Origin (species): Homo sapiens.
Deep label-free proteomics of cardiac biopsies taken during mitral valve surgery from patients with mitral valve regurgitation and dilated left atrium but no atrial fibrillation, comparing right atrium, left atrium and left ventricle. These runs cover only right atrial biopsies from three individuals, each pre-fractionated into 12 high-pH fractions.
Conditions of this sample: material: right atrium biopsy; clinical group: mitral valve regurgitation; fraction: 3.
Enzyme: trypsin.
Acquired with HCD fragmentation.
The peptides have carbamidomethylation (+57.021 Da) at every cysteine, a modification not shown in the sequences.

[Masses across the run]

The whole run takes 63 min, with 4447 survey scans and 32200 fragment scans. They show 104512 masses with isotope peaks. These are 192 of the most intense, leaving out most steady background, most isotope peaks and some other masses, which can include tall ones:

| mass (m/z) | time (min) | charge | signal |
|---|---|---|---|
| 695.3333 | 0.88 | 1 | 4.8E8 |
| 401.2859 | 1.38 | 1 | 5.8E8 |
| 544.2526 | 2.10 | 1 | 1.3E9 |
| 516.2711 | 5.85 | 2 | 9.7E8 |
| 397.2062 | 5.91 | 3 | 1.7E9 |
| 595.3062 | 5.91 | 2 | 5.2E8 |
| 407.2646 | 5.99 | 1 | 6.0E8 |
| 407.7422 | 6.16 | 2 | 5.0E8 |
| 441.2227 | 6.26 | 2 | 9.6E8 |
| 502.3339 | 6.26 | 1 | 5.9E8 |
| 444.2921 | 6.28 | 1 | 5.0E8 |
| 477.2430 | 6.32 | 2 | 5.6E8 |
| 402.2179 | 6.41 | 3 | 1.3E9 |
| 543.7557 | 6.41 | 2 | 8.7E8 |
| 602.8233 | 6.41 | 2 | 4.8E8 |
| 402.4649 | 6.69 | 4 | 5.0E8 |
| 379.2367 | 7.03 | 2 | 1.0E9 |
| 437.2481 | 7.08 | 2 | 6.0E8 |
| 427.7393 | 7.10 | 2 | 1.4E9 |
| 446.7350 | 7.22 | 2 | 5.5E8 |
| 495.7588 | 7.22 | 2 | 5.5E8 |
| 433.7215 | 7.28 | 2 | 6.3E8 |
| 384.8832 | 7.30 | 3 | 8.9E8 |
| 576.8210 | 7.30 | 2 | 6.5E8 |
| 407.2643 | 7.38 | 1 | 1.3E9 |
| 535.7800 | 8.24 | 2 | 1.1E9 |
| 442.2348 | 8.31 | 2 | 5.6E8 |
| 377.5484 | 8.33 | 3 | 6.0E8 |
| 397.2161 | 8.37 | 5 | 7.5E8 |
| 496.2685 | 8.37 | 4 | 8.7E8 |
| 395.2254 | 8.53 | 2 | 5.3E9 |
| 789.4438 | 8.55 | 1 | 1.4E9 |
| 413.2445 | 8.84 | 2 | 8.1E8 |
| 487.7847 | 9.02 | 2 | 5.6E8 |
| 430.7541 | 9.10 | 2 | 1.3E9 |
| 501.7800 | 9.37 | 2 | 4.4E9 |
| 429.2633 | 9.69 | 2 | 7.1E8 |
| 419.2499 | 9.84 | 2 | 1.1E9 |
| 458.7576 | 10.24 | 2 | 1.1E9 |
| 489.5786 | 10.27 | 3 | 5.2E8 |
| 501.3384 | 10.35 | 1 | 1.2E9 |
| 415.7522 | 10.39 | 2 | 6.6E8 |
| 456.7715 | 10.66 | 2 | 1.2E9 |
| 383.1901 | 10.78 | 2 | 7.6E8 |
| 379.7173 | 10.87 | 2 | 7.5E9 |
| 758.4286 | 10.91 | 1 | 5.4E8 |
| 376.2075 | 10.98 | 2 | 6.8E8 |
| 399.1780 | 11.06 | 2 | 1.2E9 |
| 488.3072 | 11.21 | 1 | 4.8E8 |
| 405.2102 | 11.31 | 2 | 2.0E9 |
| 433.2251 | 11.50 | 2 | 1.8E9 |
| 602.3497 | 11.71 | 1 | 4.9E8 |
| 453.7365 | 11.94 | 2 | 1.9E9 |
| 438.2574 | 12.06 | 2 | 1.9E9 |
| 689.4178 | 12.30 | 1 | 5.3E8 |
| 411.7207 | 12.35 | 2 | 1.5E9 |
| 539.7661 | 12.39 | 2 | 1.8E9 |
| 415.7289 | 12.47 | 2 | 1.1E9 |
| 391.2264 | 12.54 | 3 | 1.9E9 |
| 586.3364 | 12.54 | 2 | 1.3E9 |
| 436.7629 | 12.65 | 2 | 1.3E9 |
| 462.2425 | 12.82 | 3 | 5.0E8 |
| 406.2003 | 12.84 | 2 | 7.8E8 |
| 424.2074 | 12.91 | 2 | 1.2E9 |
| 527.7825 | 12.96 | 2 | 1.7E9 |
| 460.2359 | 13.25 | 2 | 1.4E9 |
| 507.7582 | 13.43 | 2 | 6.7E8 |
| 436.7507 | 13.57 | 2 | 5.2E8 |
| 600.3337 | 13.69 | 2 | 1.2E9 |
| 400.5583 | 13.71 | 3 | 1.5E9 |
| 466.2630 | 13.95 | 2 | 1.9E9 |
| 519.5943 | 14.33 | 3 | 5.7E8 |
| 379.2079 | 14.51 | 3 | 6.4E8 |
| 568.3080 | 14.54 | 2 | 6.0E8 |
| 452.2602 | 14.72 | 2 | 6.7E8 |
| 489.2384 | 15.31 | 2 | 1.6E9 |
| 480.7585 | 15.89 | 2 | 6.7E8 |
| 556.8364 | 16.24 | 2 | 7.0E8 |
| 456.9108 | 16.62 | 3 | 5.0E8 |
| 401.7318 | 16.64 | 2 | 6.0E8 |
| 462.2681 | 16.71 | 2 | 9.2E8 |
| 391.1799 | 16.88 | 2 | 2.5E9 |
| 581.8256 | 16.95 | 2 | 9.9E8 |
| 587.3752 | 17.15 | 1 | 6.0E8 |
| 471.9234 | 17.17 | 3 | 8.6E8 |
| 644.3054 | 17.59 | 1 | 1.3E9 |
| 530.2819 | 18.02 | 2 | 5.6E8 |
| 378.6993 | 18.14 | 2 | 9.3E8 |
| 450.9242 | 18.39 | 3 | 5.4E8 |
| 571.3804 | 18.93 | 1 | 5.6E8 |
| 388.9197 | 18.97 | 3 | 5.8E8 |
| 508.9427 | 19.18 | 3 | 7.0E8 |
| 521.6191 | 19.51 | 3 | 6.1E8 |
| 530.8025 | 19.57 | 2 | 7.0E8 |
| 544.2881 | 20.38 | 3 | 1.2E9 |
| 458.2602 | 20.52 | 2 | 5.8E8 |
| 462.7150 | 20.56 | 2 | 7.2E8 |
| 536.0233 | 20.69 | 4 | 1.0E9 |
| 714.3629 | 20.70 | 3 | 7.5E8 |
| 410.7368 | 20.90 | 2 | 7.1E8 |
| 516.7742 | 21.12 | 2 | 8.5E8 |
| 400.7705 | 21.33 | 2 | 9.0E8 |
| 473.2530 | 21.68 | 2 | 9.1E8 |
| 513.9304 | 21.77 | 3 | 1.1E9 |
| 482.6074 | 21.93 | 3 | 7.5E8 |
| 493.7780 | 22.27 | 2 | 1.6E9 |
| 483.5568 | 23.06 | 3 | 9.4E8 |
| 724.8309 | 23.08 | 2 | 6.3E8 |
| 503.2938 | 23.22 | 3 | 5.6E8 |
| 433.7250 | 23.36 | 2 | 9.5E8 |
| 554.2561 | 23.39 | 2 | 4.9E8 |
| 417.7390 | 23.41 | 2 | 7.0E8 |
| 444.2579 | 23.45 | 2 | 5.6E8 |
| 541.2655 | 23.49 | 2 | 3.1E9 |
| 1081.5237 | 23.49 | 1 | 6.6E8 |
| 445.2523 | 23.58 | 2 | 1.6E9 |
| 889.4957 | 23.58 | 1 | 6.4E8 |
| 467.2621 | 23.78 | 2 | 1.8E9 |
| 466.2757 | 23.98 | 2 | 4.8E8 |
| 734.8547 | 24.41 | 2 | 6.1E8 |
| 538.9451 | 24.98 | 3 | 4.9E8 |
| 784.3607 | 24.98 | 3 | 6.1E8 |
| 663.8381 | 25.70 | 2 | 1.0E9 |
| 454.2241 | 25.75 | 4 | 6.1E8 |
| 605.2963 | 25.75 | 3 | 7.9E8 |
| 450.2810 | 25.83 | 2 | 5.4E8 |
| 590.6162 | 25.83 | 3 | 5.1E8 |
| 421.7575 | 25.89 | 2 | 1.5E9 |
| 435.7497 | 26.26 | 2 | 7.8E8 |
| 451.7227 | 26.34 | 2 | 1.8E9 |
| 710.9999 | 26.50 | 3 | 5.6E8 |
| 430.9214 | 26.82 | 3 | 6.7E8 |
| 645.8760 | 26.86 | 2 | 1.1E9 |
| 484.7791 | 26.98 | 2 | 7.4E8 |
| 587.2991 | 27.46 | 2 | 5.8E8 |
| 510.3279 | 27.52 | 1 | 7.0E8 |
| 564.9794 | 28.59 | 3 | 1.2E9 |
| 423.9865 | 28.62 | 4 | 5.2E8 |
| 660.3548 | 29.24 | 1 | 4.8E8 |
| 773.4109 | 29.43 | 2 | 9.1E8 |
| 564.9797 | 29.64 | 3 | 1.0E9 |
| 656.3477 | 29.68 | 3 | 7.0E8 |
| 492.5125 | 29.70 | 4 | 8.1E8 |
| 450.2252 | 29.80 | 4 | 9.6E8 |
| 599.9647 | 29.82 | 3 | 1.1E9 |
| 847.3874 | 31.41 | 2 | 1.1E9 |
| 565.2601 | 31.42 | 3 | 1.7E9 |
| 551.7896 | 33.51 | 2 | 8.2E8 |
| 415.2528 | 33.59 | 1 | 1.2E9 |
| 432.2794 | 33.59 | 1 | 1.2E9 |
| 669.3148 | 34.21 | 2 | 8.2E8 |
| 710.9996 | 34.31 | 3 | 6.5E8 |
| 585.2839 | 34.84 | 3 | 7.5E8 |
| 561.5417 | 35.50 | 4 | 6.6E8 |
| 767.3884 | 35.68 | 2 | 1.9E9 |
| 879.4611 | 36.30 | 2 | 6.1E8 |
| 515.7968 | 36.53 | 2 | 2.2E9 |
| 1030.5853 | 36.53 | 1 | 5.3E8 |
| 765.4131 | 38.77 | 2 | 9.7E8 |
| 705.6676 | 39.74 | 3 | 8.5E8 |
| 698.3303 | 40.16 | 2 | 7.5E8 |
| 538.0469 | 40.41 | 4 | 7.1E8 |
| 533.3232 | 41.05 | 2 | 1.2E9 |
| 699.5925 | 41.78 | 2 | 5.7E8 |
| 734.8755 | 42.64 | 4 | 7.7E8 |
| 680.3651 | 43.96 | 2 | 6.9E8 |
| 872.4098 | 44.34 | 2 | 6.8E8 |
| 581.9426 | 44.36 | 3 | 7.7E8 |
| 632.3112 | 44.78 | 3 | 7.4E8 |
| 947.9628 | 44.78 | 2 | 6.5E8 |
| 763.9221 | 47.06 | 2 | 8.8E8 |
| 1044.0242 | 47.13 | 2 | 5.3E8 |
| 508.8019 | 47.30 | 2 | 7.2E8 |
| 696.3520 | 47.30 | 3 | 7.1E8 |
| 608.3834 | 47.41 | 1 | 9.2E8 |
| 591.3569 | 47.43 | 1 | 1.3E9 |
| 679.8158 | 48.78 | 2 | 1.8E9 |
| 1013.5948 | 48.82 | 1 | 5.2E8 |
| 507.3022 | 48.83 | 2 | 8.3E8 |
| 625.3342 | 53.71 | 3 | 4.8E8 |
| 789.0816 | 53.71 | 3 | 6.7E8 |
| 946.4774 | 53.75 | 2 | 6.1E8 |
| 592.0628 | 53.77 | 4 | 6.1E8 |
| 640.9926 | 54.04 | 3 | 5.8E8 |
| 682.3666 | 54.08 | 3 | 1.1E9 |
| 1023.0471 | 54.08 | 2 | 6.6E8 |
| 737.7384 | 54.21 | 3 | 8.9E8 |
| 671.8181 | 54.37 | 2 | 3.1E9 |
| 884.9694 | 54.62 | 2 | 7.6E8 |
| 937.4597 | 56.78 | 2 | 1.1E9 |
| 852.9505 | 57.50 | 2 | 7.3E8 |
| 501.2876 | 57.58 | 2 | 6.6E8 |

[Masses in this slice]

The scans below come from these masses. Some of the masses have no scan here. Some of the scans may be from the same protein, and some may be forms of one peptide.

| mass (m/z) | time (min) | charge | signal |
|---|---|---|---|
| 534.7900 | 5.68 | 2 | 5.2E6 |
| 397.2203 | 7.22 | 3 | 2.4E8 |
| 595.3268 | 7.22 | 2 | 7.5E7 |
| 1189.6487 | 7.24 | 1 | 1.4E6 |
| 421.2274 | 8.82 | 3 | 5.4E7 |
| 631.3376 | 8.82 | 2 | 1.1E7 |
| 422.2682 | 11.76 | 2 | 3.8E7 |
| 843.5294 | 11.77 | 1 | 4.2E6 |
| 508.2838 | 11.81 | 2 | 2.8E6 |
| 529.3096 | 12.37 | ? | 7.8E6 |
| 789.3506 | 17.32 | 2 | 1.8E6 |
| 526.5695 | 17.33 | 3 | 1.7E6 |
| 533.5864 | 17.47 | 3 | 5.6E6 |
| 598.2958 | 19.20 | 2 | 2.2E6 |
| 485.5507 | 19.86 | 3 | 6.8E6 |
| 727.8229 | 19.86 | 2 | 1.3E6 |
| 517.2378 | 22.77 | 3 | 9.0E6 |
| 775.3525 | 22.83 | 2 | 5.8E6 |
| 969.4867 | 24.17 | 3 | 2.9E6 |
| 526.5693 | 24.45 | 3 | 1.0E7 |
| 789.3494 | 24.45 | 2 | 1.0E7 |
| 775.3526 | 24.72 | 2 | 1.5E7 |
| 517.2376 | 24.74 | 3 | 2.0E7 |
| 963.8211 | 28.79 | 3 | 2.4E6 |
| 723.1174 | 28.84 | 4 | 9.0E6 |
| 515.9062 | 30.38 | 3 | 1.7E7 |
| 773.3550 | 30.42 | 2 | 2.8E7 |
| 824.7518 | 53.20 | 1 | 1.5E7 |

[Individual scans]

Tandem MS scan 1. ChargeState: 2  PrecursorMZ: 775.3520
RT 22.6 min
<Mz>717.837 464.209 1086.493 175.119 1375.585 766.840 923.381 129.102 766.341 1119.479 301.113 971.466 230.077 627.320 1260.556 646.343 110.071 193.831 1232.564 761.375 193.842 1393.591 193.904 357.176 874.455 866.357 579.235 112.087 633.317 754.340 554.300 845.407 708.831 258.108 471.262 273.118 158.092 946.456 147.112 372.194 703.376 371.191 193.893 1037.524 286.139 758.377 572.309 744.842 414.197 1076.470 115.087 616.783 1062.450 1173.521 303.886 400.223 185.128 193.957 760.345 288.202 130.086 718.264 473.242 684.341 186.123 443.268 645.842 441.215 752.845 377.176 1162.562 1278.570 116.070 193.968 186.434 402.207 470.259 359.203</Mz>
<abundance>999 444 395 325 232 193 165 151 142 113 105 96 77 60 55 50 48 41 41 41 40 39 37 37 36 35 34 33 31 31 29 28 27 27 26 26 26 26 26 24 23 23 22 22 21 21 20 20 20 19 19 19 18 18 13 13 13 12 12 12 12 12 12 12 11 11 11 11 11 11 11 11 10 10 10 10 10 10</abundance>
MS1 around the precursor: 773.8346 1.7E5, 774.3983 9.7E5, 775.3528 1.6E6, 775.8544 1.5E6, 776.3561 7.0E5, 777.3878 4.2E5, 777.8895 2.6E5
ID: DGGALGRGPW[+3.9949]DSSDR
P(correct): 0.90
Protein: Natriuretic peptides A (NPPA, P01160)
Annotated peaks: 112.09 is imm. R-NH3 | 158.09 is y1-NH3 | 175.12 is y1 | 185.13 is internal AL | 230.08 is b3 | 273.12 is y2-NH3 | 301.11 is b4 | 377.18 is y3 | 414.20 is b5 | 464.21 is y4 | 579.24 is y5 | 616.78 is y11-NH3²⁺ | 627.32 is b7 | 684.34 is b8 | 708.83 is y14-H2O²⁺ | 717.84 is y14²⁺ | 766.34 is parent-H2O²⁺ | 766.84 is parent-NH3²⁺ | 866.36 is y7 | 923.38 is y8 | 971.47 is b10 | 1062.45 is y9-NH3 | 1086.49 is b11 | 1119.48 is y10-NH3 | 1173.52 is b12 | 1232.56 is y11-NH3 | 1260.56 is b13 | 1375.59 is b14

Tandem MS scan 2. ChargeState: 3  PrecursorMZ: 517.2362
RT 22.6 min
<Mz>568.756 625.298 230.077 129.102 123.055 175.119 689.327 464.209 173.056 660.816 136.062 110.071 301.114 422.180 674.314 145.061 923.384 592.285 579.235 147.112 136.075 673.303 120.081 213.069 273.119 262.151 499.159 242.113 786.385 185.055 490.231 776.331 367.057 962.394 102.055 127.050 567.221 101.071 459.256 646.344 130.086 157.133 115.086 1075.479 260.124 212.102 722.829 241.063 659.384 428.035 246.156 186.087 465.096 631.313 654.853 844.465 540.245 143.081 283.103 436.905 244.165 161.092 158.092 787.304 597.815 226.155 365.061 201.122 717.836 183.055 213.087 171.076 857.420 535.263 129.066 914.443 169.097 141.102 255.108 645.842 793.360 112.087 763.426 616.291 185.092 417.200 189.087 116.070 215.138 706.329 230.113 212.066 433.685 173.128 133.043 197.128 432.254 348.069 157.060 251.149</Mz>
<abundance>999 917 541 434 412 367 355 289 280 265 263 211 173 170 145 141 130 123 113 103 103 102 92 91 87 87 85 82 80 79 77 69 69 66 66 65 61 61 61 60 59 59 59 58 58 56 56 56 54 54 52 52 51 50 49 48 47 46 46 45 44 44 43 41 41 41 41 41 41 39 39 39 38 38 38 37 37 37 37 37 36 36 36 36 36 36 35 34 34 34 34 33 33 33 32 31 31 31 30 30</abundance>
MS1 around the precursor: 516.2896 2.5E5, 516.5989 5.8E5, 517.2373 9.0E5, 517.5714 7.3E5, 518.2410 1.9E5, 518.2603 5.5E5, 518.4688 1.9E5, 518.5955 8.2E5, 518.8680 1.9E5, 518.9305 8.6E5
Same neutral mass as scan 1, at another charge and at about the same time. Recurring here: scan 1's b3, b4, y1, y4, y5, y8 and y14²⁺.
ID: DGGALGRGPW[+3.9949]DSSDR
P(correct): 0.85
Protein: Natriuretic peptides A (NPPA, P01160)
Annotated peaks: 101.07 is internal GA-CO | 112.09 is imm. R-NH3 | 129.07 is internal GA | 145.06 is a2 | 158.09 is y1-NH3 | 173.06 is b2 | 175.12 is y1 | 186.09 is internal GGA | 212.07 is b3-H2O | 230.08 is b3 | 273.12 is y2-NH3 | 283.10 is b4-H2O | 301.11 is b4 | 433.69 is y7²⁺ | 464.21 is y4 | 540.25 is y9²⁺ | 568.76 is y10²⁺ | 579.24 is y5 | 616.29 is y11-H2O²⁺ | 625.30 is y11²⁺ | 660.82 is y12²⁺ | 689.33 is y13²⁺ | 717.84 is y14²⁺ | 923.38 is y8

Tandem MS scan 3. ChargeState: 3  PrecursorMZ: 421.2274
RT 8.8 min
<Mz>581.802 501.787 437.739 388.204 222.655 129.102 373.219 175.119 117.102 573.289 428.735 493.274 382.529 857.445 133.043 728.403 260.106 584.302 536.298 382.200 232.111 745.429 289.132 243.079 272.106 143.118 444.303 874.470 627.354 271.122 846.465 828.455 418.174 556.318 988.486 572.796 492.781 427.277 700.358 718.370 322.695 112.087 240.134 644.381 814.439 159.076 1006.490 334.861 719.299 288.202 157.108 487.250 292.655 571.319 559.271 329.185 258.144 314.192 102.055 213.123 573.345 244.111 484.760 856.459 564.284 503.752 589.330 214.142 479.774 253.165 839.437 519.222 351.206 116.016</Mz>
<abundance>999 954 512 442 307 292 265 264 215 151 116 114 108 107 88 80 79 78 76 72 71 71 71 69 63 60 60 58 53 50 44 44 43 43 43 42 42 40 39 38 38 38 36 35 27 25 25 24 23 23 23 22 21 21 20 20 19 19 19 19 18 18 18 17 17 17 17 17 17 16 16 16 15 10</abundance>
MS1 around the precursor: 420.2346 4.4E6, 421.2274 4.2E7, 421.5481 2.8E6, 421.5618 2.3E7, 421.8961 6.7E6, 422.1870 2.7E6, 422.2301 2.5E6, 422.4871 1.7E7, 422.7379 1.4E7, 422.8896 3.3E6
ID: VCKETAEIRR
P(correct): 0.99
Protein: Large ribosomal subunit protein bL32m (MRPL32, Q9BYC8)
Annotated peaks: 102.06 is imm. E | 112.09 is imm. R-NH3 | 133.04 is imm. C(cam) | 157.11 is y1-H2O | 175.12 is y1 | 214.14 is y3-NH3²⁺ | 222.66 is y3²⁺ | 232.11 is a2 | 240.13 is internal KE-H2O | 258.14 is internal KE | 260.11 is b2 | 289.13 is internal CK | 314.19 is y2-NH3 | 322.70 is y5²⁺ | 334.86 is y8³⁺ | 373.22 is y6²⁺ | 388.20 is b3 | 418.17 is internal CKE | 427.28 is y3-NH3 | 428.74 is y7-H2O²⁺ | 437.74 is y7²⁺ | 444.30 is y3 | 492.78 is y8-H2O²⁺ | 493.27 is y8-NH3²⁺ | 501.79 is y8²⁺ | 519.22 is internal CKET | 556.32 is y4-NH3 | 572.80 is y9-H2O²⁺ | 573.29 is y9-NH3²⁺ | 573.35 is y4 | 581.80 is y9²⁺ | 627.35 is y5-NH3 | 644.38 is y5 | 728.40 is y6-NH3 | 745.43 is y6 | 856.46 is y7-H2O | 857.45 is y7-NH3 | 874.47 is y7

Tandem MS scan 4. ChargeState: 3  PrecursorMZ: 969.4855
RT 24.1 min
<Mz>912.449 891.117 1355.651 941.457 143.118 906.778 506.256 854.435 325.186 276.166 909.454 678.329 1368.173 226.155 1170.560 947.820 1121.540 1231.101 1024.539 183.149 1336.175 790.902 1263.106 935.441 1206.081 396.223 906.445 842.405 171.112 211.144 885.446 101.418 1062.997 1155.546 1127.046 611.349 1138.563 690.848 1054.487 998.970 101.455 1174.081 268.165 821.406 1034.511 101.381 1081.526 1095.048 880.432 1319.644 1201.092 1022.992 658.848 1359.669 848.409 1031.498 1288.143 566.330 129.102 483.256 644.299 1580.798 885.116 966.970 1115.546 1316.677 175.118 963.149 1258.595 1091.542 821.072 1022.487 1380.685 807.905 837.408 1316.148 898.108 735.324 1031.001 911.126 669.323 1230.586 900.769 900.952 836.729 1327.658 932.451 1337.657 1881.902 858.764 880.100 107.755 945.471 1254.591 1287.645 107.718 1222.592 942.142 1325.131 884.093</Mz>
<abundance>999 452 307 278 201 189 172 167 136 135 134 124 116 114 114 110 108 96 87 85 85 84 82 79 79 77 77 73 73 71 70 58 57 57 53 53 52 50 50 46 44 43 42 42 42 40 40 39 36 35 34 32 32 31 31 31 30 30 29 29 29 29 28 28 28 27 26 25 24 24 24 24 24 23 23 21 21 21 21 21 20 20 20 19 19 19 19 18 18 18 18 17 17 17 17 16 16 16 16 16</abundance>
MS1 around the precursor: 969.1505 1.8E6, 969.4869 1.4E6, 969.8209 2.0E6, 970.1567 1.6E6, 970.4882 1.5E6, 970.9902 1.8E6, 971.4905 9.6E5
ID: AVPLNASKQDGPM[+15.9949]PKPHSVSLNDTETR isolated at M+1
P(correct): 0.95
Protein: Vesicle-associated membrane protein-associated protein A (VAPA, Q9P0L0)
Annotated peaks: 143.12 is a2 | 171.11 is b2 | 175.12 is y1 | 268.17 is b3 | 276.17 is y2 | 325.19 is internal PLN | 396.22 is internal PLNA | 483.26 is internal PLNAS | 506.26 is y4 | 566.33 is b6 | 611.35 is internal PLNASK | 669.32 is y12-H2O²⁺ | 678.33 is y12²⁺ | 735.32 is y6 | 790.90 is y14²⁺ | 848.41 is y7 | 880.10 is y24³⁺ | 880.43 is y24³⁺ iso1 | 909.45 is y17-CH4SO²⁺ | 912.45 is y25³⁺ | 932.45 is y17-H2O²⁺ | 935.44 is y8 | 941.46 is y17²⁺ | 945.47 is y26³⁺ | 947.82 is parent-CH4SO³⁺ | 963.15 is parent-H2O³⁺ | 966.97 is y18-CH4SO²⁺ | 998.97 is y18²⁺ | 1024.54 is b10 | 1031.00 is y19-CH4SO²⁺ | 1031.50 is y19-CH4SO²⁺ iso1 | 1034.51 is y9 | 1054.49 is y19-NH3²⁺ | 1063.00 is y19²⁺ | 1095.05 is y20-CH4SO²⁺ | 1121.54 is y10 | 1127.05 is y20²⁺ | 1138.56 is y21-CH4SO²⁺ | 1170.56 is y21²⁺ | 1174.08 is y22-CH4SO²⁺ | 1206.08 is y22²⁺ | 1231.10 is y23-CH4SO²⁺ | 1254.59 is y23-NH3²⁺ | 1258.60 is y11 | 1263.11 is y23²⁺ | 1287.65 is y24-CH4SO²⁺ | 1288.14 is y24-CH4SO²⁺ iso1 | 1319.64 is y24²⁺ | 1336.18 is y25-CH4SO²⁺ | 1355.65 is y12 | 1359.67 is y25-NH3²⁺ | 1368.17 is y25²⁺ | 1580.80 is y14 | 1881.90 is y17

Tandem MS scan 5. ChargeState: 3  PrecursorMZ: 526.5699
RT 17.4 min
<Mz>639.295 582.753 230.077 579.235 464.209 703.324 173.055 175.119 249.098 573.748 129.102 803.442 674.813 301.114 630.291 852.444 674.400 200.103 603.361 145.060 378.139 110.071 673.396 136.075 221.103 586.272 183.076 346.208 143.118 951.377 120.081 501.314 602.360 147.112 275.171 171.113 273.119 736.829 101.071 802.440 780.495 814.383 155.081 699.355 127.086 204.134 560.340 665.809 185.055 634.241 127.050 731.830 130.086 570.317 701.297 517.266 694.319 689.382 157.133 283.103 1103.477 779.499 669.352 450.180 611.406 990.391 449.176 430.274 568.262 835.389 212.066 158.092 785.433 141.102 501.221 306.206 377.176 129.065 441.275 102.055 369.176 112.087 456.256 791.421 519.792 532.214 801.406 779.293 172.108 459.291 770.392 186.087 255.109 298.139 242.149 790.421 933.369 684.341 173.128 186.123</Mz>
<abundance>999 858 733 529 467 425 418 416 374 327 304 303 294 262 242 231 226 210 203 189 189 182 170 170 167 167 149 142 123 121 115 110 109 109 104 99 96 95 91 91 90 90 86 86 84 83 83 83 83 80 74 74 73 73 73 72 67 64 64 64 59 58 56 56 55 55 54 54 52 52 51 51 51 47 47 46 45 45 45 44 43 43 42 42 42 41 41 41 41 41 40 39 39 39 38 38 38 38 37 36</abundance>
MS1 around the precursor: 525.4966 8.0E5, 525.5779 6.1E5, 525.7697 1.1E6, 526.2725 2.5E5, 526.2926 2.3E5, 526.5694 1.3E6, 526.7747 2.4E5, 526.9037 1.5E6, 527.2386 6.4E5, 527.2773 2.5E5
Relative to scan 1, this peptide measures about 28.00 Da heavier. The peaks in common include that scan's b3, b4, b8, y1, y3, y4 and y5. Moved by the same mass, divided by the ion's charge: scan 1's y8 to 951.38, y14²⁺ to 731.83.
ID: DGGALGRGPW[+31.9898]DSSDR
P(correct): 0.90
Protein: Natriuretic peptides A (NPPA, P01160)
Annotated peaks: 101.07 is internal GA-CO | 112.09 is imm. R-NH3 | 127.09 is internal GP-CO | 129.07 is internal GA | 143.12 is internal LG-CO | 145.06 is a2 | 155.08 is internal GP | 158.09 is y1-NH3 | 171.11 is internal LG | 173.06 is b2 | 175.12 is y1 | 186.09 is internal GGA | 212.07 is b3-H2O | 230.08 is b3 | 242.15 is internal GAL | 273.12 is y2-NH3 | 283.10 is b4-H2O | 301.11 is b4 | 377.18 is y3 | 464.21 is y4 | 573.75 is y10-H2O²⁺ | 579.24 is y5 | 582.75 is y10²⁺ | 630.29 is y11-H2O²⁺ | 639.30 is y11²⁺ | 665.81 is y12-H2O²⁺ | 674.81 is y12²⁺ | 684.34 is b8 | 694.32 is y13-H2O²⁺ | 703.32 is y13²⁺ | 731.83 is y14²⁺ | 779.29 is y6-H2O | 933.37 is y8-H2O | 951.38 is y8

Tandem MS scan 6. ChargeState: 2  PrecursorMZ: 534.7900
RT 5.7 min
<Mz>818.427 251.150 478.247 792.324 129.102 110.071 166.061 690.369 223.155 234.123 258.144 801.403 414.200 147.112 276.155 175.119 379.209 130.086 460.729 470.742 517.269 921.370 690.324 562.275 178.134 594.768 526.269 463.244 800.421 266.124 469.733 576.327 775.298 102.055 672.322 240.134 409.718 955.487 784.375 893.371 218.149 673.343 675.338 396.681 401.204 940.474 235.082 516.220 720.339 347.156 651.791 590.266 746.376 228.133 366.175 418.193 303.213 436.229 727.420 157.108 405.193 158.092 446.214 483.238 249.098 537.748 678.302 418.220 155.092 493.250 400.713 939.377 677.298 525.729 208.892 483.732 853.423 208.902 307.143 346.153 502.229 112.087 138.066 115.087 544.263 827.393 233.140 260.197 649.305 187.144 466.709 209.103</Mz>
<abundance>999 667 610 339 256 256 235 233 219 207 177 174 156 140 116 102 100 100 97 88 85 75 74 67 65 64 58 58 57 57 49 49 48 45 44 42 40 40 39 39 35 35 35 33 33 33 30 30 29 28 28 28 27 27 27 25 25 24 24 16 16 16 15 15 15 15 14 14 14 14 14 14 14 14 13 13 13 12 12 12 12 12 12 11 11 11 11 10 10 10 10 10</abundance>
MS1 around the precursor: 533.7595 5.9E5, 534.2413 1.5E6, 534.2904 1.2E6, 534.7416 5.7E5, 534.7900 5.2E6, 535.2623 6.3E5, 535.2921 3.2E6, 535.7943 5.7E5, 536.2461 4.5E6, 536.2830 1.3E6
ID: LHQNICRK
P(correct): 0.99
Protein: Phenylalanine--tRNA ligase beta subunit (FARSB, Q9NSD9)
Annotated peaks: 110.07 is imm. H | 112.09 is imm. R-NH3 | 129.10 is y1-H2O | 130.09 is y1-NH3 | 147.11 is y1 | 223.16 is a2 | 228.13 is internal NI | 233.14 is b2-H2O | 251.15 is b2 | 266.12 is internal HQ | 303.21 is y2 | 379.21 is b3 | 401.20 is y6-NH3²⁺ | 409.72 is y6²⁺ | 446.21 is y3-NH3 | 463.24 is y3 | 469.73 is y7-NH3²⁺ | 478.25 is y7²⁺ | 493.25 is b4 | 516.22 is internal QNIC | 544.26 is internal NICR | 576.33 is y4 | 673.34 is y5-NH3 | 690.37 is y5 | 801.40 is y6-NH3 | 818.43 is y6 | 955.49 is y7
Looks chimeric with: RFNDGSDEK, 2+, precursor 534.24. Ions: 276.16 is y2 | 418.22 is b3 | 590.27 is b5 | 677.30 is b6 | 792.32 is b7 | 921.37 is b8

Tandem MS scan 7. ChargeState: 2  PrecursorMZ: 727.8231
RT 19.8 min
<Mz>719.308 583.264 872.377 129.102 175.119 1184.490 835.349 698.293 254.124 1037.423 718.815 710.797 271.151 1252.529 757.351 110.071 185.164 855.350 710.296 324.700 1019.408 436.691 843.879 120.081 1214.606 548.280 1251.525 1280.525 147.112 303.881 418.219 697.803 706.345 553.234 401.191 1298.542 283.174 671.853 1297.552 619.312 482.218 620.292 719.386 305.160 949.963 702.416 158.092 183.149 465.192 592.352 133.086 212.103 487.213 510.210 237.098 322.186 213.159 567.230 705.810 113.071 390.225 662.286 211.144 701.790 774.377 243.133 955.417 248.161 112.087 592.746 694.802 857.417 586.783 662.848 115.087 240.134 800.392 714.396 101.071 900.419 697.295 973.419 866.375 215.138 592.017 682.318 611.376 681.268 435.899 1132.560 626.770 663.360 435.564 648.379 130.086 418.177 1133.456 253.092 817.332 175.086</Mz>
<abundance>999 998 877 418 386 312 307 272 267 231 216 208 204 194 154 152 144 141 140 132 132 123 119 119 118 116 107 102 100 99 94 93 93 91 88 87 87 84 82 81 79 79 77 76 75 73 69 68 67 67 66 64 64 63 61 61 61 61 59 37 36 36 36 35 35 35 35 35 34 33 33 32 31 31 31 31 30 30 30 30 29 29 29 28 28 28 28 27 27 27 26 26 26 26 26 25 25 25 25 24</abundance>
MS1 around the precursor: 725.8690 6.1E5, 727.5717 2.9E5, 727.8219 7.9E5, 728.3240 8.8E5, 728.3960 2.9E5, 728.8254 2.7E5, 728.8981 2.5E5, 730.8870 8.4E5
ID: NRFW[+15.9949]HDTCFR
P(correct): 0.90
Protein: Isoform 5 of Four and a half LIM domains protein 1 (FHL1, Q13642-5) (or a close relative)
Annotated peaks: 110.07 is imm. H | 112.09 is imm. R-NH3 | 120.08 is imm. F | 158.09 is y1-NH3 | 175.12 is y1 | 253.09 is internal HD | 254.12 is b2-NH3 | 271.15 is b2 | 305.16 is y2-NH3 | 322.19 is y2 | 390.23 is a3 | 401.19 is b3-NH3 | 418.18 is y6²⁺ | 418.22 is b3 | 436.69 is b6²⁺ | 465.19 is y3-NH3 | 482.22 is y3 | 487.21 is b7²⁺ | 510.21 is y7-H2O²⁺ | 567.23 is b8²⁺ | 583.26 is y4 | 592.75 is y8²⁺ | 620.29 is b4 | 662.29 is y9-NH3²⁺ | 681.27 is y5-NH3 | 698.29 is y5 | 718.82 is parent-H2O²⁺ | 719.31 is parent-NH3²⁺ | 757.35 is b5 | 817.33 is y6-H2O | 835.35 is y6 | 855.35 is b6-NH3 | 872.38 is b6 | 955.42 is b7-H2O | 973.42 is b7 | 1019.41 is y7-H2O | 1037.42 is y7 | 1133.46 is b8 | 1184.49 is y8 | 1252.53 is a9 | 1280.53 is b9

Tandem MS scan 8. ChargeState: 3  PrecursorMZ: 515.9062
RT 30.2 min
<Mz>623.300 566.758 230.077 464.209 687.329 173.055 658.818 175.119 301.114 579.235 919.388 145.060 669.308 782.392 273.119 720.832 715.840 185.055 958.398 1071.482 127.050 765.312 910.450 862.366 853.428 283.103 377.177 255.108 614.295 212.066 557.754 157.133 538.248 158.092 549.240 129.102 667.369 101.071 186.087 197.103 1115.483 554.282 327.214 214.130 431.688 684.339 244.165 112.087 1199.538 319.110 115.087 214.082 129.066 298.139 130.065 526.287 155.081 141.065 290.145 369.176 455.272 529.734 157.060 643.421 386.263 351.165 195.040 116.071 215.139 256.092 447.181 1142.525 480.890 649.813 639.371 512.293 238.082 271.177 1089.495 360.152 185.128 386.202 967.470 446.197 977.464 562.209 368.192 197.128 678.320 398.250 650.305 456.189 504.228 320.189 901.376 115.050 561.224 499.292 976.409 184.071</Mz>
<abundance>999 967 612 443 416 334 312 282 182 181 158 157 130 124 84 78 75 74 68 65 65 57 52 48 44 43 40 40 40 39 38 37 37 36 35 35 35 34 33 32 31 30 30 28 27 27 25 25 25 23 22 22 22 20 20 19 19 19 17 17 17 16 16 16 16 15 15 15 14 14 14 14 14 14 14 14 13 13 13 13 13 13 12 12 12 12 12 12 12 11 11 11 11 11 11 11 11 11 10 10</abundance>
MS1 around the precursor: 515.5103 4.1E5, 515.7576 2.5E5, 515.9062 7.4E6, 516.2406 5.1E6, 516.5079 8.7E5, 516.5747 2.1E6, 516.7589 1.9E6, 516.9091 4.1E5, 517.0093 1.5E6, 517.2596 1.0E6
Compared with scan 2, this peptide measures about 3.99 Da lighter. The peaks in common include that scan's b2, b3, b4, y1, y4 and y5. Moved by the same mass, divided by the ion's charge: that scan's y7²⁺ to 431.69, y8 to 919.39, y9²⁺ to 538.25, y10²⁺ to 566.76, y11²⁺ to 623.30.
ID: DGGALGRGPWDSSDR
P(correct): 0.99
Protein: Natriuretic peptides A (NPPA, P01160)
Annotated peaks: 101.07 is internal GA-CO | 112.09 is imm. R-NH3 | 115.05 is internal GG | 129.07 is internal GA | 145.06 is a2 | 155.08 is internal GP | 157.13 is internal AL-CO | 158.09 is y1-NH3 | 173.06 is b2 | 175.12 is y1 | 185.13 is internal AL | 186.09 is internal GGA | 212.07 is b3-H2O | 214.13 is internal GR | 230.08 is b3 | 273.12 is y2-NH3 | 283.10 is b4-H2O | 290.15 is y2 | 301.11 is b4 | 327.21 is internal LGR | 360.15 is y3-NH3 | 377.18 is y3 | 398.25 is internal ALGR | 431.69 is y7²⁺ | 446.20 is y4-H2O | 447.18 is y4-NH3 | 456.19 is internal GPWD | 464.21 is y4 | 529.73 is y9-NH3²⁺ | 538.25 is y9²⁺ | 557.75 is y10-H2O²⁺ | 561.22 is y5-H2O | 562.21 is y5-NH3 | 566.76 is y10²⁺ | 579.24 is y5 | 614.30 is y11-H2O²⁺ | 623.30 is y11²⁺ | 649.81 is y12-H2O²⁺ | 650.31 is y12-NH3²⁺ | 658.82 is y12²⁺ | 678.32 is y13-H2O²⁺ | 684.34 is b8 | 687.33 is y13²⁺ | 715.84 is y14²⁺ | 765.31 is y6 | 862.37 is y7 | 901.38 is y8-H2O | 919.39 is y8 | 967.47 is b10 | 1115.48 is y10-NH3

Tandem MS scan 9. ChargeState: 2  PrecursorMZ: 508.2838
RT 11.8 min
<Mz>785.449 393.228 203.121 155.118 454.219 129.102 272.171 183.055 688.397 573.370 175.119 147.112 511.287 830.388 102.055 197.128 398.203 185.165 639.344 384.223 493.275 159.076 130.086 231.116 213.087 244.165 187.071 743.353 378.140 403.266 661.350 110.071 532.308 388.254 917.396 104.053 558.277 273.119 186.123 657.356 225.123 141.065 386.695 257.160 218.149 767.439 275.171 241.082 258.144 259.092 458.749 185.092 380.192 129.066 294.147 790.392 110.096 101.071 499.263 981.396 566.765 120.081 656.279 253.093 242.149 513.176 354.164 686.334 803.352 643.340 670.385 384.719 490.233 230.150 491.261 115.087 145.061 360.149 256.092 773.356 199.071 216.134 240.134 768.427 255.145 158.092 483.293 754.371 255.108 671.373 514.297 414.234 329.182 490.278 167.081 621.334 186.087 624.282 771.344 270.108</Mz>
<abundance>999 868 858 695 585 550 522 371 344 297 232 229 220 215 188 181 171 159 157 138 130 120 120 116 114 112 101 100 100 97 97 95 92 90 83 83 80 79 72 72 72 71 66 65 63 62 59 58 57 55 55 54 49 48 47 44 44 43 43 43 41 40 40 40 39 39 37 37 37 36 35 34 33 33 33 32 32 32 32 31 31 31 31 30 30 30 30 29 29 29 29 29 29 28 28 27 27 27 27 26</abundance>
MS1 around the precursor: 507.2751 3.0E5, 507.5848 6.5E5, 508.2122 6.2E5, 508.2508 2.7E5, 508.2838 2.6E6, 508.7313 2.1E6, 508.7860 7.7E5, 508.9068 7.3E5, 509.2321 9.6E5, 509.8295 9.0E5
ID: VMPDGKIQK
P(correct): 0.99
Protein: Phenylalanine--tRNA ligase beta subunit (FARSB, Q9NSD9)
Annotated peaks: 101.07 is imm. Q | 104.05 is imm. M | 129.10 is y1-H2O | 130.09 is y1-NH3 | 147.11 is y1 | 203.12 is a2 | 231.12 is b2 | 257.16 is y2-H2O | 258.14 is y2-NH3 | 270.11 is internal PDG | 275.17 is y2 | 384.22 is y7-H2O²⁺ | 384.72 is y7-NH3²⁺ | 388.25 is y3 | 393.23 is y7²⁺ | 398.20 is internal PDGK | 414.23 is internal DGKI | 458.75 is y8²⁺ | 511.29 is internal PDGKI | 573.37 is y5 | 639.34 is internal PDGKIQ | 670.39 is y6-H2O | 671.37 is y6-NH3 | 688.40 is y6 | 767.44 is y7-H2O | 768.43 is y7-NH3 | 785.45 is y7

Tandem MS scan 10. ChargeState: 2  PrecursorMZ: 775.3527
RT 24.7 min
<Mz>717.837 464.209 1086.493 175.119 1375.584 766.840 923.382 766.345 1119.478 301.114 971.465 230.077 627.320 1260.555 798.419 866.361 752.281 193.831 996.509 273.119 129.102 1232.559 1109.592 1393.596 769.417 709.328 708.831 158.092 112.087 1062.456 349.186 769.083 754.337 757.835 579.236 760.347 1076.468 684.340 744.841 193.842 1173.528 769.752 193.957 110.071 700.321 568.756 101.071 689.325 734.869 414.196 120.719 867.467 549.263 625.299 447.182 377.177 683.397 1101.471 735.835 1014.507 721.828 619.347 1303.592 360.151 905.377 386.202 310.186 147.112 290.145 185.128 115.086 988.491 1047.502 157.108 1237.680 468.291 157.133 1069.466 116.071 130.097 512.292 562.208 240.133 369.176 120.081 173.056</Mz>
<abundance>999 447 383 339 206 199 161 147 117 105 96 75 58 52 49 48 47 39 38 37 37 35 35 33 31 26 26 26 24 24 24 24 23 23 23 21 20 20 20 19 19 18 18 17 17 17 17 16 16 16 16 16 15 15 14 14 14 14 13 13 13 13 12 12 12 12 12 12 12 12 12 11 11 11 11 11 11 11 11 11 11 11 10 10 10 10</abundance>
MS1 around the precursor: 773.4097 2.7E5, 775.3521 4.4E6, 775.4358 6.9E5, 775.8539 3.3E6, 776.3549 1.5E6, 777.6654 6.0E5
The same precursor as scan 1, but 2 min later. The peaks in common include scan 1's b14, y1, y3, y4, y5, y7, y8 and y14²⁺.
ID: DGGALGRGPW[+3.9949]DSSDR
P(correct): 0.90
Protein: Natriuretic peptides A (NPPA, P01160)
Annotated peaks: 112.09 is imm. R-NH3 | 157.11 is y1-H2O | 157.13 is internal AL-CO | 158.09 is y1-NH3 | 173.06 is b2 | 175.12 is y1 | 185.13 is internal AL | 230.08 is b3 | 273.12 is y2-NH3 | 290.15 is y2 | 301.11 is b4 | 360.15 is y3-NH3 | 377.18 is y3 | 386.20 is a5 | 414.20 is b5 | 447.18 is y4-NH3 | 464.21 is y4 | 562.21 is y5-NH3 | 568.76 is y10²⁺ | 579.24 is y5 | 625.30 is y11²⁺ | 627.32 is b7 | 684.34 is b8 | 689.33 is y13²⁺ | 708.83 is y14-H2O²⁺ | 709.33 is y14-NH3²⁺ | 717.84 is y14²⁺ | 752.28 is y6-NH3 | 766.35 is parent-H2O²⁺ | 766.84 is parent-NH3²⁺ | 866.36 is y7 | 905.38 is y8-H2O | 923.38 is y8 | 971.47 is b10 | 1062.46 is y9-NH3 | 1069.47 is b11-NH3 | 1086.49 is b11 | 1119.48 is y10-NH3 | 1173.53 is b12 | 1232.56 is y11-NH3 | 1260.56 is b13 | 1303.59 is y12-NH3 | 1375.58 is b14

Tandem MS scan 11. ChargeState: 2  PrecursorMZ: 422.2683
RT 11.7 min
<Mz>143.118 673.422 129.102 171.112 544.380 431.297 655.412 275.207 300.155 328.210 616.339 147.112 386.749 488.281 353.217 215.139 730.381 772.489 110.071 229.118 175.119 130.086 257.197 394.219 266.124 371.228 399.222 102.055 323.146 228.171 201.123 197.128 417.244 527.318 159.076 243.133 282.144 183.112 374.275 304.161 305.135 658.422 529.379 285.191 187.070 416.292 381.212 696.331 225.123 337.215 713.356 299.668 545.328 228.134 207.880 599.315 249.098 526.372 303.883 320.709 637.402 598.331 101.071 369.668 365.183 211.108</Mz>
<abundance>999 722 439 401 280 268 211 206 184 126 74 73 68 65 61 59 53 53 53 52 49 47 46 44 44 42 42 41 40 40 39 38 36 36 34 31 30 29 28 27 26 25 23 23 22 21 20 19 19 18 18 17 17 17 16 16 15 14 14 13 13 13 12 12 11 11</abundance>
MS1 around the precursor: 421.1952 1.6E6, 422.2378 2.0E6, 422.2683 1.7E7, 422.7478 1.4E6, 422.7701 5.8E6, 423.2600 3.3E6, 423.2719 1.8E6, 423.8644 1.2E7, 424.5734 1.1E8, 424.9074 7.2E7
ID: AVEIGVKK
P(correct): 0.99
Protein: Deoxyribonuclease TATDN1 (TATDN1, Q6P1N9)
Annotated peaks: 102.06 is imm. E | 129.10 is y1-H2O | 130.09 is y1-NH3 | 143.12 is a2 | 147.11 is y1 | 171.11 is b2 | 201.12 is internal VE-CO | 211.11 is internal VE-H2O | 215.14 is internal EI-CO | 225.12 is internal EI-H2O | 228.17 is internal VK | 229.12 is internal VE | 243.13 is internal EI | 257.20 is y2-H2O | 275.21 is y2 | 282.14 is b3-H2O | 285.19 is internal GVK | 300.16 is b3 | 328.21 is y6-H2O²⁺ | 337.22 is y6²⁺ | 374.28 is y3 | 386.75 is y7²⁺ | 399.22 is internal VEIG | 431.30 is y4 | 544.38 is y5 | 655.41 is y6-H2O | 673.42 is y6 | 772.49 is y7

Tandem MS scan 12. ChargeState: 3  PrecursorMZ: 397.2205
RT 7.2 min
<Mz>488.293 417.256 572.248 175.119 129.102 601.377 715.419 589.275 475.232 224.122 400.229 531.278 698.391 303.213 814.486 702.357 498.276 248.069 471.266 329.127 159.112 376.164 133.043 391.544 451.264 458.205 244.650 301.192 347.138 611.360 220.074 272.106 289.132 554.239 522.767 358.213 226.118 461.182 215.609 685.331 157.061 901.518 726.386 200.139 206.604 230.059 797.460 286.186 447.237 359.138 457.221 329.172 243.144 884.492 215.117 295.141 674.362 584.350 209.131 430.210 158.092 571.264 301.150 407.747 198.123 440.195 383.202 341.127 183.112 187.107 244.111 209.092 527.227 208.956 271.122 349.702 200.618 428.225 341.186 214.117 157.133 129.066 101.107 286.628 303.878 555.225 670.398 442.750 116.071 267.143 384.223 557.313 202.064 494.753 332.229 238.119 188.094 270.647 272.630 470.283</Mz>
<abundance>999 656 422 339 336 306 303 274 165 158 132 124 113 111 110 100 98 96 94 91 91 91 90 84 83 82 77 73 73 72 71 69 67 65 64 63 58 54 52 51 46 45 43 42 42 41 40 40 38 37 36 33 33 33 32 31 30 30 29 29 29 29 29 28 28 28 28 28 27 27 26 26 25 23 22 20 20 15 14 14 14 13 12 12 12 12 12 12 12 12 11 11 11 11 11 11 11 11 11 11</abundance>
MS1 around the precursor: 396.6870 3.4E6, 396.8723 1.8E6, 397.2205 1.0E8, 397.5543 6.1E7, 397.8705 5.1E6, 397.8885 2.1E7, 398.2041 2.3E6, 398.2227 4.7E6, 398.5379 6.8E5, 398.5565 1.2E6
ID: KCSVNLANKR
P(correct): 0.99
Protein: Isoform 5 of Four and a half LIM domains protein 1 (FHL1, Q13642-5) (or a close relative)
Annotated peaks: 101.11 is a1 | 133.04 is imm. C(cam) | 158.09 is y1-NH3 | 159.11 is internal SV-CO | 175.12 is y1 | 187.11 is internal SV | 200.62 is y3-NH3²⁺ | 209.13 is y3²⁺ | 214.12 is internal VN | 220.07 is internal CS-CO | 230.06 is internal CS-H2O | 238.12 is b4²⁺ | 243.14 is internal NK | 244.65 is y4²⁺ | 248.07 is internal CS | 271.12 is b2-H2O | 272.11 is b2-NH3 | 286.19 is y2-NH3 | 286.63 is b5-NH3²⁺ | 289.13 is b2 | 295.14 is b5²⁺ | 301.15 is internal SVN | 301.19 is y5²⁺ | 303.21 is y2 | 329.13 is internal CSV-H2O | 347.14 is internal CSV | 349.70 is y6-NH3²⁺ | 358.21 is y6²⁺ | 359.14 is b3-NH3 | 376.16 is b3 | 391.54 is parent-NH3³⁺ | 400.23 is y3-NH3 | 407.75 is y7²⁺ | 417.26 is y3 | 442.75 is y8-NH3²⁺ | 447.24 is a4 | 451.26 is y8²⁺ | 457.22 is b4-H2O | 458.21 is b4-NH3 | 461.18 is internal CSVN | 470.28 is y4-H2O | 471.27 is y4-NH3 | 475.23 is b4 | 488.29 is y4 | 522.77 is y9-NH3²⁺ | 531.28 is y9²⁺ | 571.26 is b5-H2O | 572.25 is b5-NH3 | 584.35 is y5-NH3 | 589.28 is b5 | 601.38 is y5 | 674.36 is a6 | 685.33 is b6-NH3 | 698.39 is y6-NH3 | 702.36 is b6 | 715.42 is y6 | 797.46 is y7-NH3 | 814.49 is y7 | 884.49 is y8-NH3 | 901.52 is y8

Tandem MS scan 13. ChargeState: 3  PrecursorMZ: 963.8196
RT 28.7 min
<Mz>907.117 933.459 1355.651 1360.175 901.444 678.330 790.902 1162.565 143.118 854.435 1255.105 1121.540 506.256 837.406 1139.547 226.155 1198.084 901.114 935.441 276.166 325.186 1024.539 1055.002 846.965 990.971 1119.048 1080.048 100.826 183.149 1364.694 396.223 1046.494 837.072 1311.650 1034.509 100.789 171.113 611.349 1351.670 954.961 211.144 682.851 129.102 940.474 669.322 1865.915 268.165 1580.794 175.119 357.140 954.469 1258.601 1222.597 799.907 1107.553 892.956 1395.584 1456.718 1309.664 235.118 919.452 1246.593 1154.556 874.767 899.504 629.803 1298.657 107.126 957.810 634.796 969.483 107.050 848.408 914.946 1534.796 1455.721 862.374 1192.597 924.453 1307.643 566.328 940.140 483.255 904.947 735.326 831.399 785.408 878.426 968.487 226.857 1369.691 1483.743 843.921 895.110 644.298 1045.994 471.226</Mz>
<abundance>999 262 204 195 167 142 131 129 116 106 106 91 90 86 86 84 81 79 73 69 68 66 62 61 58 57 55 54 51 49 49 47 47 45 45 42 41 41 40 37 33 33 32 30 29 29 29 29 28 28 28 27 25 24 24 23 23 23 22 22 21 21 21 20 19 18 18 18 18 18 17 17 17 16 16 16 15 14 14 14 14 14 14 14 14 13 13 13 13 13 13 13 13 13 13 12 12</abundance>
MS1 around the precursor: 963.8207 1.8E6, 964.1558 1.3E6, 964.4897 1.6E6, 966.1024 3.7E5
ID: AVPLNASKQDGPMPKPHSVSLNDTETR
P(correct): 0.99
Protein: Vesicle-associated membrane protein-associated protein A (VAPA, Q9P0L0)
Annotated peaks: 143.12 is a2 | 171.11 is b2 | 175.12 is y1 | 183.15 is internal PL-CO | 211.14 is internal PL | 226.16 is internal PK | 235.12 is internal PH | 268.17 is b3 | 276.17 is y2 | 325.19 is internal PLN | 396.22 is internal PLNA | 483.26 is internal PLNAS | 506.26 is y4 | 566.33 is b6 | 611.35 is internal PLNASK | 629.80 is y11²⁺ | 669.32 is y12-H2O²⁺ | 678.33 is y12²⁺ | 735.33 is y6 | 790.90 is y14²⁺ | 848.41 is y7 | 874.77 is y24³⁺ | 904.95 is y16²⁺ | 907.12 is y25³⁺ | 924.45 is y17-H2O²⁺ | 933.46 is y17²⁺ | 935.44 is y8 | 940.14 is y26³⁺ | 940.47 is y26³⁺ iso1 | 957.81 is parent-H2O³⁺ | 990.97 is y18²⁺ | 1024.54 is b10 | 1034.51 is y9 | 1045.99 is y19-H2O²⁺ | 1046.49 is y19-NH3²⁺ | 1055.00 is y19²⁺ | 1119.05 is y20²⁺ | 1121.54 is y10 | 1162.57 is y21²⁺ | 1192.60 is b23²⁺ | 1198.08 is y22²⁺ | 1246.59 is y23-NH3²⁺ | 1255.11 is y23²⁺ | 1258.60 is y11 | 1307.64 is b25²⁺ | 1309.66 is b13 | 1311.65 is y24²⁺ | 1351.67 is y25-NH3²⁺ | 1355.65 is y12 | 1360.18 is y25²⁺ | 1483.74 is y13 | 1534.80 is b15 | 1580.79 is y14 | 1865.92 is y17

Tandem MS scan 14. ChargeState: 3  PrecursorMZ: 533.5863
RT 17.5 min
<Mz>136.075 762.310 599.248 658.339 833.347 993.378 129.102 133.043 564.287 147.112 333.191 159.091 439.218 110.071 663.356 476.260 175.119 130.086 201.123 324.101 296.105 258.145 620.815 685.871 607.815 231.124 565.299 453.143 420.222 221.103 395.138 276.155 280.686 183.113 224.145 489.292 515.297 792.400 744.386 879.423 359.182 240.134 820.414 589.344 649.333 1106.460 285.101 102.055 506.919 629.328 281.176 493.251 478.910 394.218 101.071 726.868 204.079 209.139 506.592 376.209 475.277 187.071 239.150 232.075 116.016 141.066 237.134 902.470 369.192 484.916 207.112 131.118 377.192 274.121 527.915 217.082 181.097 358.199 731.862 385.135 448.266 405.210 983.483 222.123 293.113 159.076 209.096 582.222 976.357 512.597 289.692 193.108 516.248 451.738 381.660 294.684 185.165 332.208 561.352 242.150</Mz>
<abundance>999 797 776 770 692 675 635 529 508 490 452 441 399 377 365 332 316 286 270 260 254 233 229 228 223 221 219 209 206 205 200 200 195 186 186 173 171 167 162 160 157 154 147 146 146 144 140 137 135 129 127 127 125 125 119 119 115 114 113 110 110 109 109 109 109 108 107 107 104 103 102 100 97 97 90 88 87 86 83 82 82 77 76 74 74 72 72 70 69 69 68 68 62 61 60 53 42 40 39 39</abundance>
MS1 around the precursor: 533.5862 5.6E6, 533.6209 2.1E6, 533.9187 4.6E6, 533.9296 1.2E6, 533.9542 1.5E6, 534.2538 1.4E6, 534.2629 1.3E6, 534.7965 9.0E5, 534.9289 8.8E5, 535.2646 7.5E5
ID: QKHVLCAYCYEK
P(correct): 0.99
Protein: Large ribosomal subunit protein bL32m (MRPL32, Q9BYC8)
Annotated peaks: 101.07 is a1 | 102.06 is imm. E | 110.07 is imm. H | 129.10 is y1-H2O | 130.09 is y1-NH3 | 133.04 is imm. C(cam) | 136.08 is imm. Y | 147.11 is y1 | 239.15 is b2-H2O | 240.13 is b2-NH3 | 258.15 is y2-H2O | 276.16 is y2 | 294.68 is b5-H2O²⁺ | 376.21 is b3-H2O | 377.19 is b3-NH3 | 381.66 is y5²⁺ | 394.22 is b3 | 395.14 is internal CAY | 439.22 is y3 | 453.14 is internal CYE | 475.28 is b4-H2O | 476.26 is b4-NH3 | 527.92 is parent-NH3³⁺ | 582.22 is y4-NH3 | 589.34 is b5-NH3 | 599.25 is y4 | 762.31 is y5 | 820.41 is b7-NH3 | 833.35 is y6 | 976.36 is y7-NH3 | 983.48 is b8-NH3 | 993.38 is y7 | 1106.46 is y8

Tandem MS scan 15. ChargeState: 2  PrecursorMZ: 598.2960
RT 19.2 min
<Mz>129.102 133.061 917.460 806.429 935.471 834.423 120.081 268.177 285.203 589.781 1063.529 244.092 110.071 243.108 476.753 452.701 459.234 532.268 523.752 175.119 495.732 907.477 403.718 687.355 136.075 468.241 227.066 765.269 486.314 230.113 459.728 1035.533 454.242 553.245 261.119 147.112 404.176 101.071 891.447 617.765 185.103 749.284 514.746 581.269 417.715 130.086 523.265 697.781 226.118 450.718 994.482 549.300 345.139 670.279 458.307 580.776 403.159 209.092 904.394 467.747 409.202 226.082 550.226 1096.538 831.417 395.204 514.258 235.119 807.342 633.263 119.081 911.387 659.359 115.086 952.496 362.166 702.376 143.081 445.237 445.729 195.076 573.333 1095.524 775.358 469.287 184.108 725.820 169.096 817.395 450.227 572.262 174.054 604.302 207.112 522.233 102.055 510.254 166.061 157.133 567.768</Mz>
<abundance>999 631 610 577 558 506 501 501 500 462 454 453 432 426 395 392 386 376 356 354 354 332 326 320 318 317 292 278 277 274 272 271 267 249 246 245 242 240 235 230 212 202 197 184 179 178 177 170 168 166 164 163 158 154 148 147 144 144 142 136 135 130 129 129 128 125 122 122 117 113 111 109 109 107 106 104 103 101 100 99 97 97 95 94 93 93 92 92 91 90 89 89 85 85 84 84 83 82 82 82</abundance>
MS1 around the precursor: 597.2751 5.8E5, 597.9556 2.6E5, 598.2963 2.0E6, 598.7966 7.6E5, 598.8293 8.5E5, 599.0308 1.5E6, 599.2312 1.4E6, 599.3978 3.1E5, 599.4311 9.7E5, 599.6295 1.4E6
ID: KRPSW[+31.9898]FTQN
P(correct): 0.90
Protein: Large ribosomal subunit protein bL32m (MRPL32, Q9BYC8)
Annotated peaks: 101.07 is imm. Q | 120.08 is imm. F | 133.06 is y1 | 243.11 is y2-H2O | 244.09 is y2-NH3 | 261.12 is y2 | 268.18 is b2-NH3 | 285.20 is b2 | 345.14 is y3-NH3 | 362.17 is y3 | 403.16 is internal PSW[+31.9898] | 409.20 is b6-NH3²⁺ | 417.72 is b6²⁺ | 459.23 is b7-H2O²⁺ | 459.73 is b7-NH3²⁺ | 468.24 is b7²⁺ | 469.29 is b4 | 523.27 is b8-H2O²⁺ | 523.75 is b8-NH3²⁺ | 532.27 is b8²⁺ | 550.23 is internal PSW[+31.9898]F | 589.78 is parent-NH3²⁺ | 659.36 is a5 | 687.36 is b5 | 806.43 is a6 | 817.40 is b6-NH3 | 834.42 is b6 | 907.48 is a7 | 911.39 is y7 | 917.46 is b7-H2O | 935.47 is b7 | 1035.53 is a8 | 1063.53 is b8

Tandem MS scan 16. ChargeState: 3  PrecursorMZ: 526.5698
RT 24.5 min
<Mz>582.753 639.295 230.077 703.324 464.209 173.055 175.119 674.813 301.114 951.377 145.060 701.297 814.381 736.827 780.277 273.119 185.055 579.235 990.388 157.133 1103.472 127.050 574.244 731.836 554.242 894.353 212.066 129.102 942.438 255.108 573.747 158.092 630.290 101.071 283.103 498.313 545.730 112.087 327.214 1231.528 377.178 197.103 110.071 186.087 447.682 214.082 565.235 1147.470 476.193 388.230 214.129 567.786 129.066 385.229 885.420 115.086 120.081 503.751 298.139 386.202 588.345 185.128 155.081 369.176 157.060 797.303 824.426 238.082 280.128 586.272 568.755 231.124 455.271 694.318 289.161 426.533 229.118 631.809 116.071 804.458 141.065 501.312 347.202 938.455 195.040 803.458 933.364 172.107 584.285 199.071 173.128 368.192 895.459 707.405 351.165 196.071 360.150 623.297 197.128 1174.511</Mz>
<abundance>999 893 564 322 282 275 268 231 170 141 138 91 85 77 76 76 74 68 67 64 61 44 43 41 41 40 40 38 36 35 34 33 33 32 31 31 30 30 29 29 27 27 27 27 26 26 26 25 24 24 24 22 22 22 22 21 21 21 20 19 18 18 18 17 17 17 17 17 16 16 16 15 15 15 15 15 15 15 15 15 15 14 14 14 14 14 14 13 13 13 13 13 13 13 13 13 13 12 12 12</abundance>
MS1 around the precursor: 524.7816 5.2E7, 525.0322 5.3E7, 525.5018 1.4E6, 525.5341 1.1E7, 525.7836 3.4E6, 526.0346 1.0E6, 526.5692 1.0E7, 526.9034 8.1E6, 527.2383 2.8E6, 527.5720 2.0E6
The same precursor as scan 5, but 7 min later. Recurring here: scan 5's y4, y5, y8, y10²⁺, y11²⁺, y12²⁺, y13²⁺ and y14²⁺.
ID: DGGALGRGPW[+31.9898]DSSDR
P(correct): 0.90
Protein: Natriuretic peptides A (NPPA, P01160)
Annotated peaks: 101.07 is internal GA-CO | 112.09 is imm. R-NH3 | 129.07 is internal GA | 145.06 is a2 | 155.08 is internal GP | 157.13 is internal AL-CO | 158.09 is y1-NH3 | 173.06 is b2 | 175.12 is y1 | 185.13 is internal AL | 186.09 is internal GGA | 212.07 is b3-H2O | 214.13 is internal GR | 230.08 is b3 | 273.12 is y2-NH3 | 283.10 is b4-H2O | 301.11 is b4 | 327.21 is internal LGR | 360.15 is y3-NH3 | 377.18 is y3 | 447.68 is y7²⁺ | 464.21 is y4 | 476.19 is y8²⁺ | 545.73 is y9-NH3²⁺ | 554.24 is y9²⁺ | 573.75 is y10-H2O²⁺ | 574.24 is y10-NH3²⁺ | 579.24 is y5 | 582.75 is y10²⁺ | 630.29 is y11-H2O²⁺ | 639.30 is y11²⁺ | 674.81 is y12²⁺ | 694.32 is y13-H2O²⁺ | 703.32 is y13²⁺ | 731.84 is y14²⁺ | 780.28 is y6-NH3 | 797.30 is y6 | 894.35 is y7 | 933.36 is y8-H2O | 951.38 is y8 | 1147.47 is y10-NH3

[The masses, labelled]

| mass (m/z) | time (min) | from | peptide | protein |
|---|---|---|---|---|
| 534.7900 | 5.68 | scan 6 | LHQNICRK | FARSB |
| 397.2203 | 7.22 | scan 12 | KCSVNLANKR | FHL1 (or a close relative) |
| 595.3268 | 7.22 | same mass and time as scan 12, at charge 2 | KCSVNLANKR | FHL1 (or a close relative) |
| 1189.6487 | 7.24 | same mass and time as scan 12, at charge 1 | KCSVNLANKR | FHL1 (or a close relative) |
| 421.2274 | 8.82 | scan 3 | VCKETAEIRR | MRPL32 |
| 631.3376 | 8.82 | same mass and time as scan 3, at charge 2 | VCKETAEIRR | MRPL32 |
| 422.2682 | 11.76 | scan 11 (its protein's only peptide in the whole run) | AVEIGVKK | TATDN1 (rests on one peptide) |
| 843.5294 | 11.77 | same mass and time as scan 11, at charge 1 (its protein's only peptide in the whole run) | AVEIGVKK | TATDN1 (rests on one peptide) |
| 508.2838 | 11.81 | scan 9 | VMPDGKIQK | FARSB |
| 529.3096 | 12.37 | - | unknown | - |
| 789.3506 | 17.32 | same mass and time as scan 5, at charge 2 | DGGALGRGPW[+31.9898]DSSDR | NPPA |
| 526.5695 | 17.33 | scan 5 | DGGALGRGPW[+31.9898]DSSDR | NPPA |
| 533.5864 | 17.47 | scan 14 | QKHVLCAYCYEK | MRPL32 |
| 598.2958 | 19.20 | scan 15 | KRPSW[+31.9898]FTQN | MRPL32 |
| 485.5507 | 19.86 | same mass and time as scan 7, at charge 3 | NRFW[+15.9949]HDTCFR | FHL1 (or a close relative) |
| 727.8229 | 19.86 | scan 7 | NRFW[+15.9949]HDTCFR | FHL1 (or a close relative) |
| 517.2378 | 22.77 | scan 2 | DGGALGRGPW[+3.9949]DSSDR | NPPA |
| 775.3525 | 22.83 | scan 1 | DGGALGRGPW[+3.9949]DSSDR | NPPA |
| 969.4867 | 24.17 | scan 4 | AVPLNASKQDGPM[+15.9949]PKPHSVSLNDTETR isolated at M+1 | VAPA |
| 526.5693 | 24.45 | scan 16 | DGGALGRGPW[+31.9898]DSSDR | NPPA |
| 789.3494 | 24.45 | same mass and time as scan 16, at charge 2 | DGGALGRGPW[+31.9898]DSSDR | NPPA |
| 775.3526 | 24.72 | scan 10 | DGGALGRGPW[+3.9949]DSSDR | NPPA |
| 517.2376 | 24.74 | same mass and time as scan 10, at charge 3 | DGGALGRGPW[+3.9949]DSSDR | NPPA |
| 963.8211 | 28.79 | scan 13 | AVPLNASKQDGPMPKPHSVSLNDTETR | VAPA |
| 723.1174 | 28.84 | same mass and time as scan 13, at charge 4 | AVPLNASKQDGPMPKPHSVSLNDTETR | VAPA |
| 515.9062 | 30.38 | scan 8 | DGGALGRGPWDSSDR | NPPA |
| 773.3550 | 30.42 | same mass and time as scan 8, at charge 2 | DGGALGRGPWDSSDR | NPPA |
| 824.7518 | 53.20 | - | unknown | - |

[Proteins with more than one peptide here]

- Scans 3, 14 and 15: 3 peptides of Large ribosomal subunit protein bL32m (MRPL32, Q9BYC8). These scans cover residues 118-139 and 180-188 of its 188 residues.
- Scans 6 and 9: 2 peptides of Phenylalanine--tRNA ligase beta subunit (FARSB, Q9NSD9). These scans cover residues 99-107 and 146-153 of its 589 residues.
- Scans 7 and 12: 2 peptides of Isoform 5 of Four and a half LIM domains protein 1 (FHL1, Q13642-5). These scans cover residues 74-83 and 270-279 of its 296 residues. Each could also come from a close relative.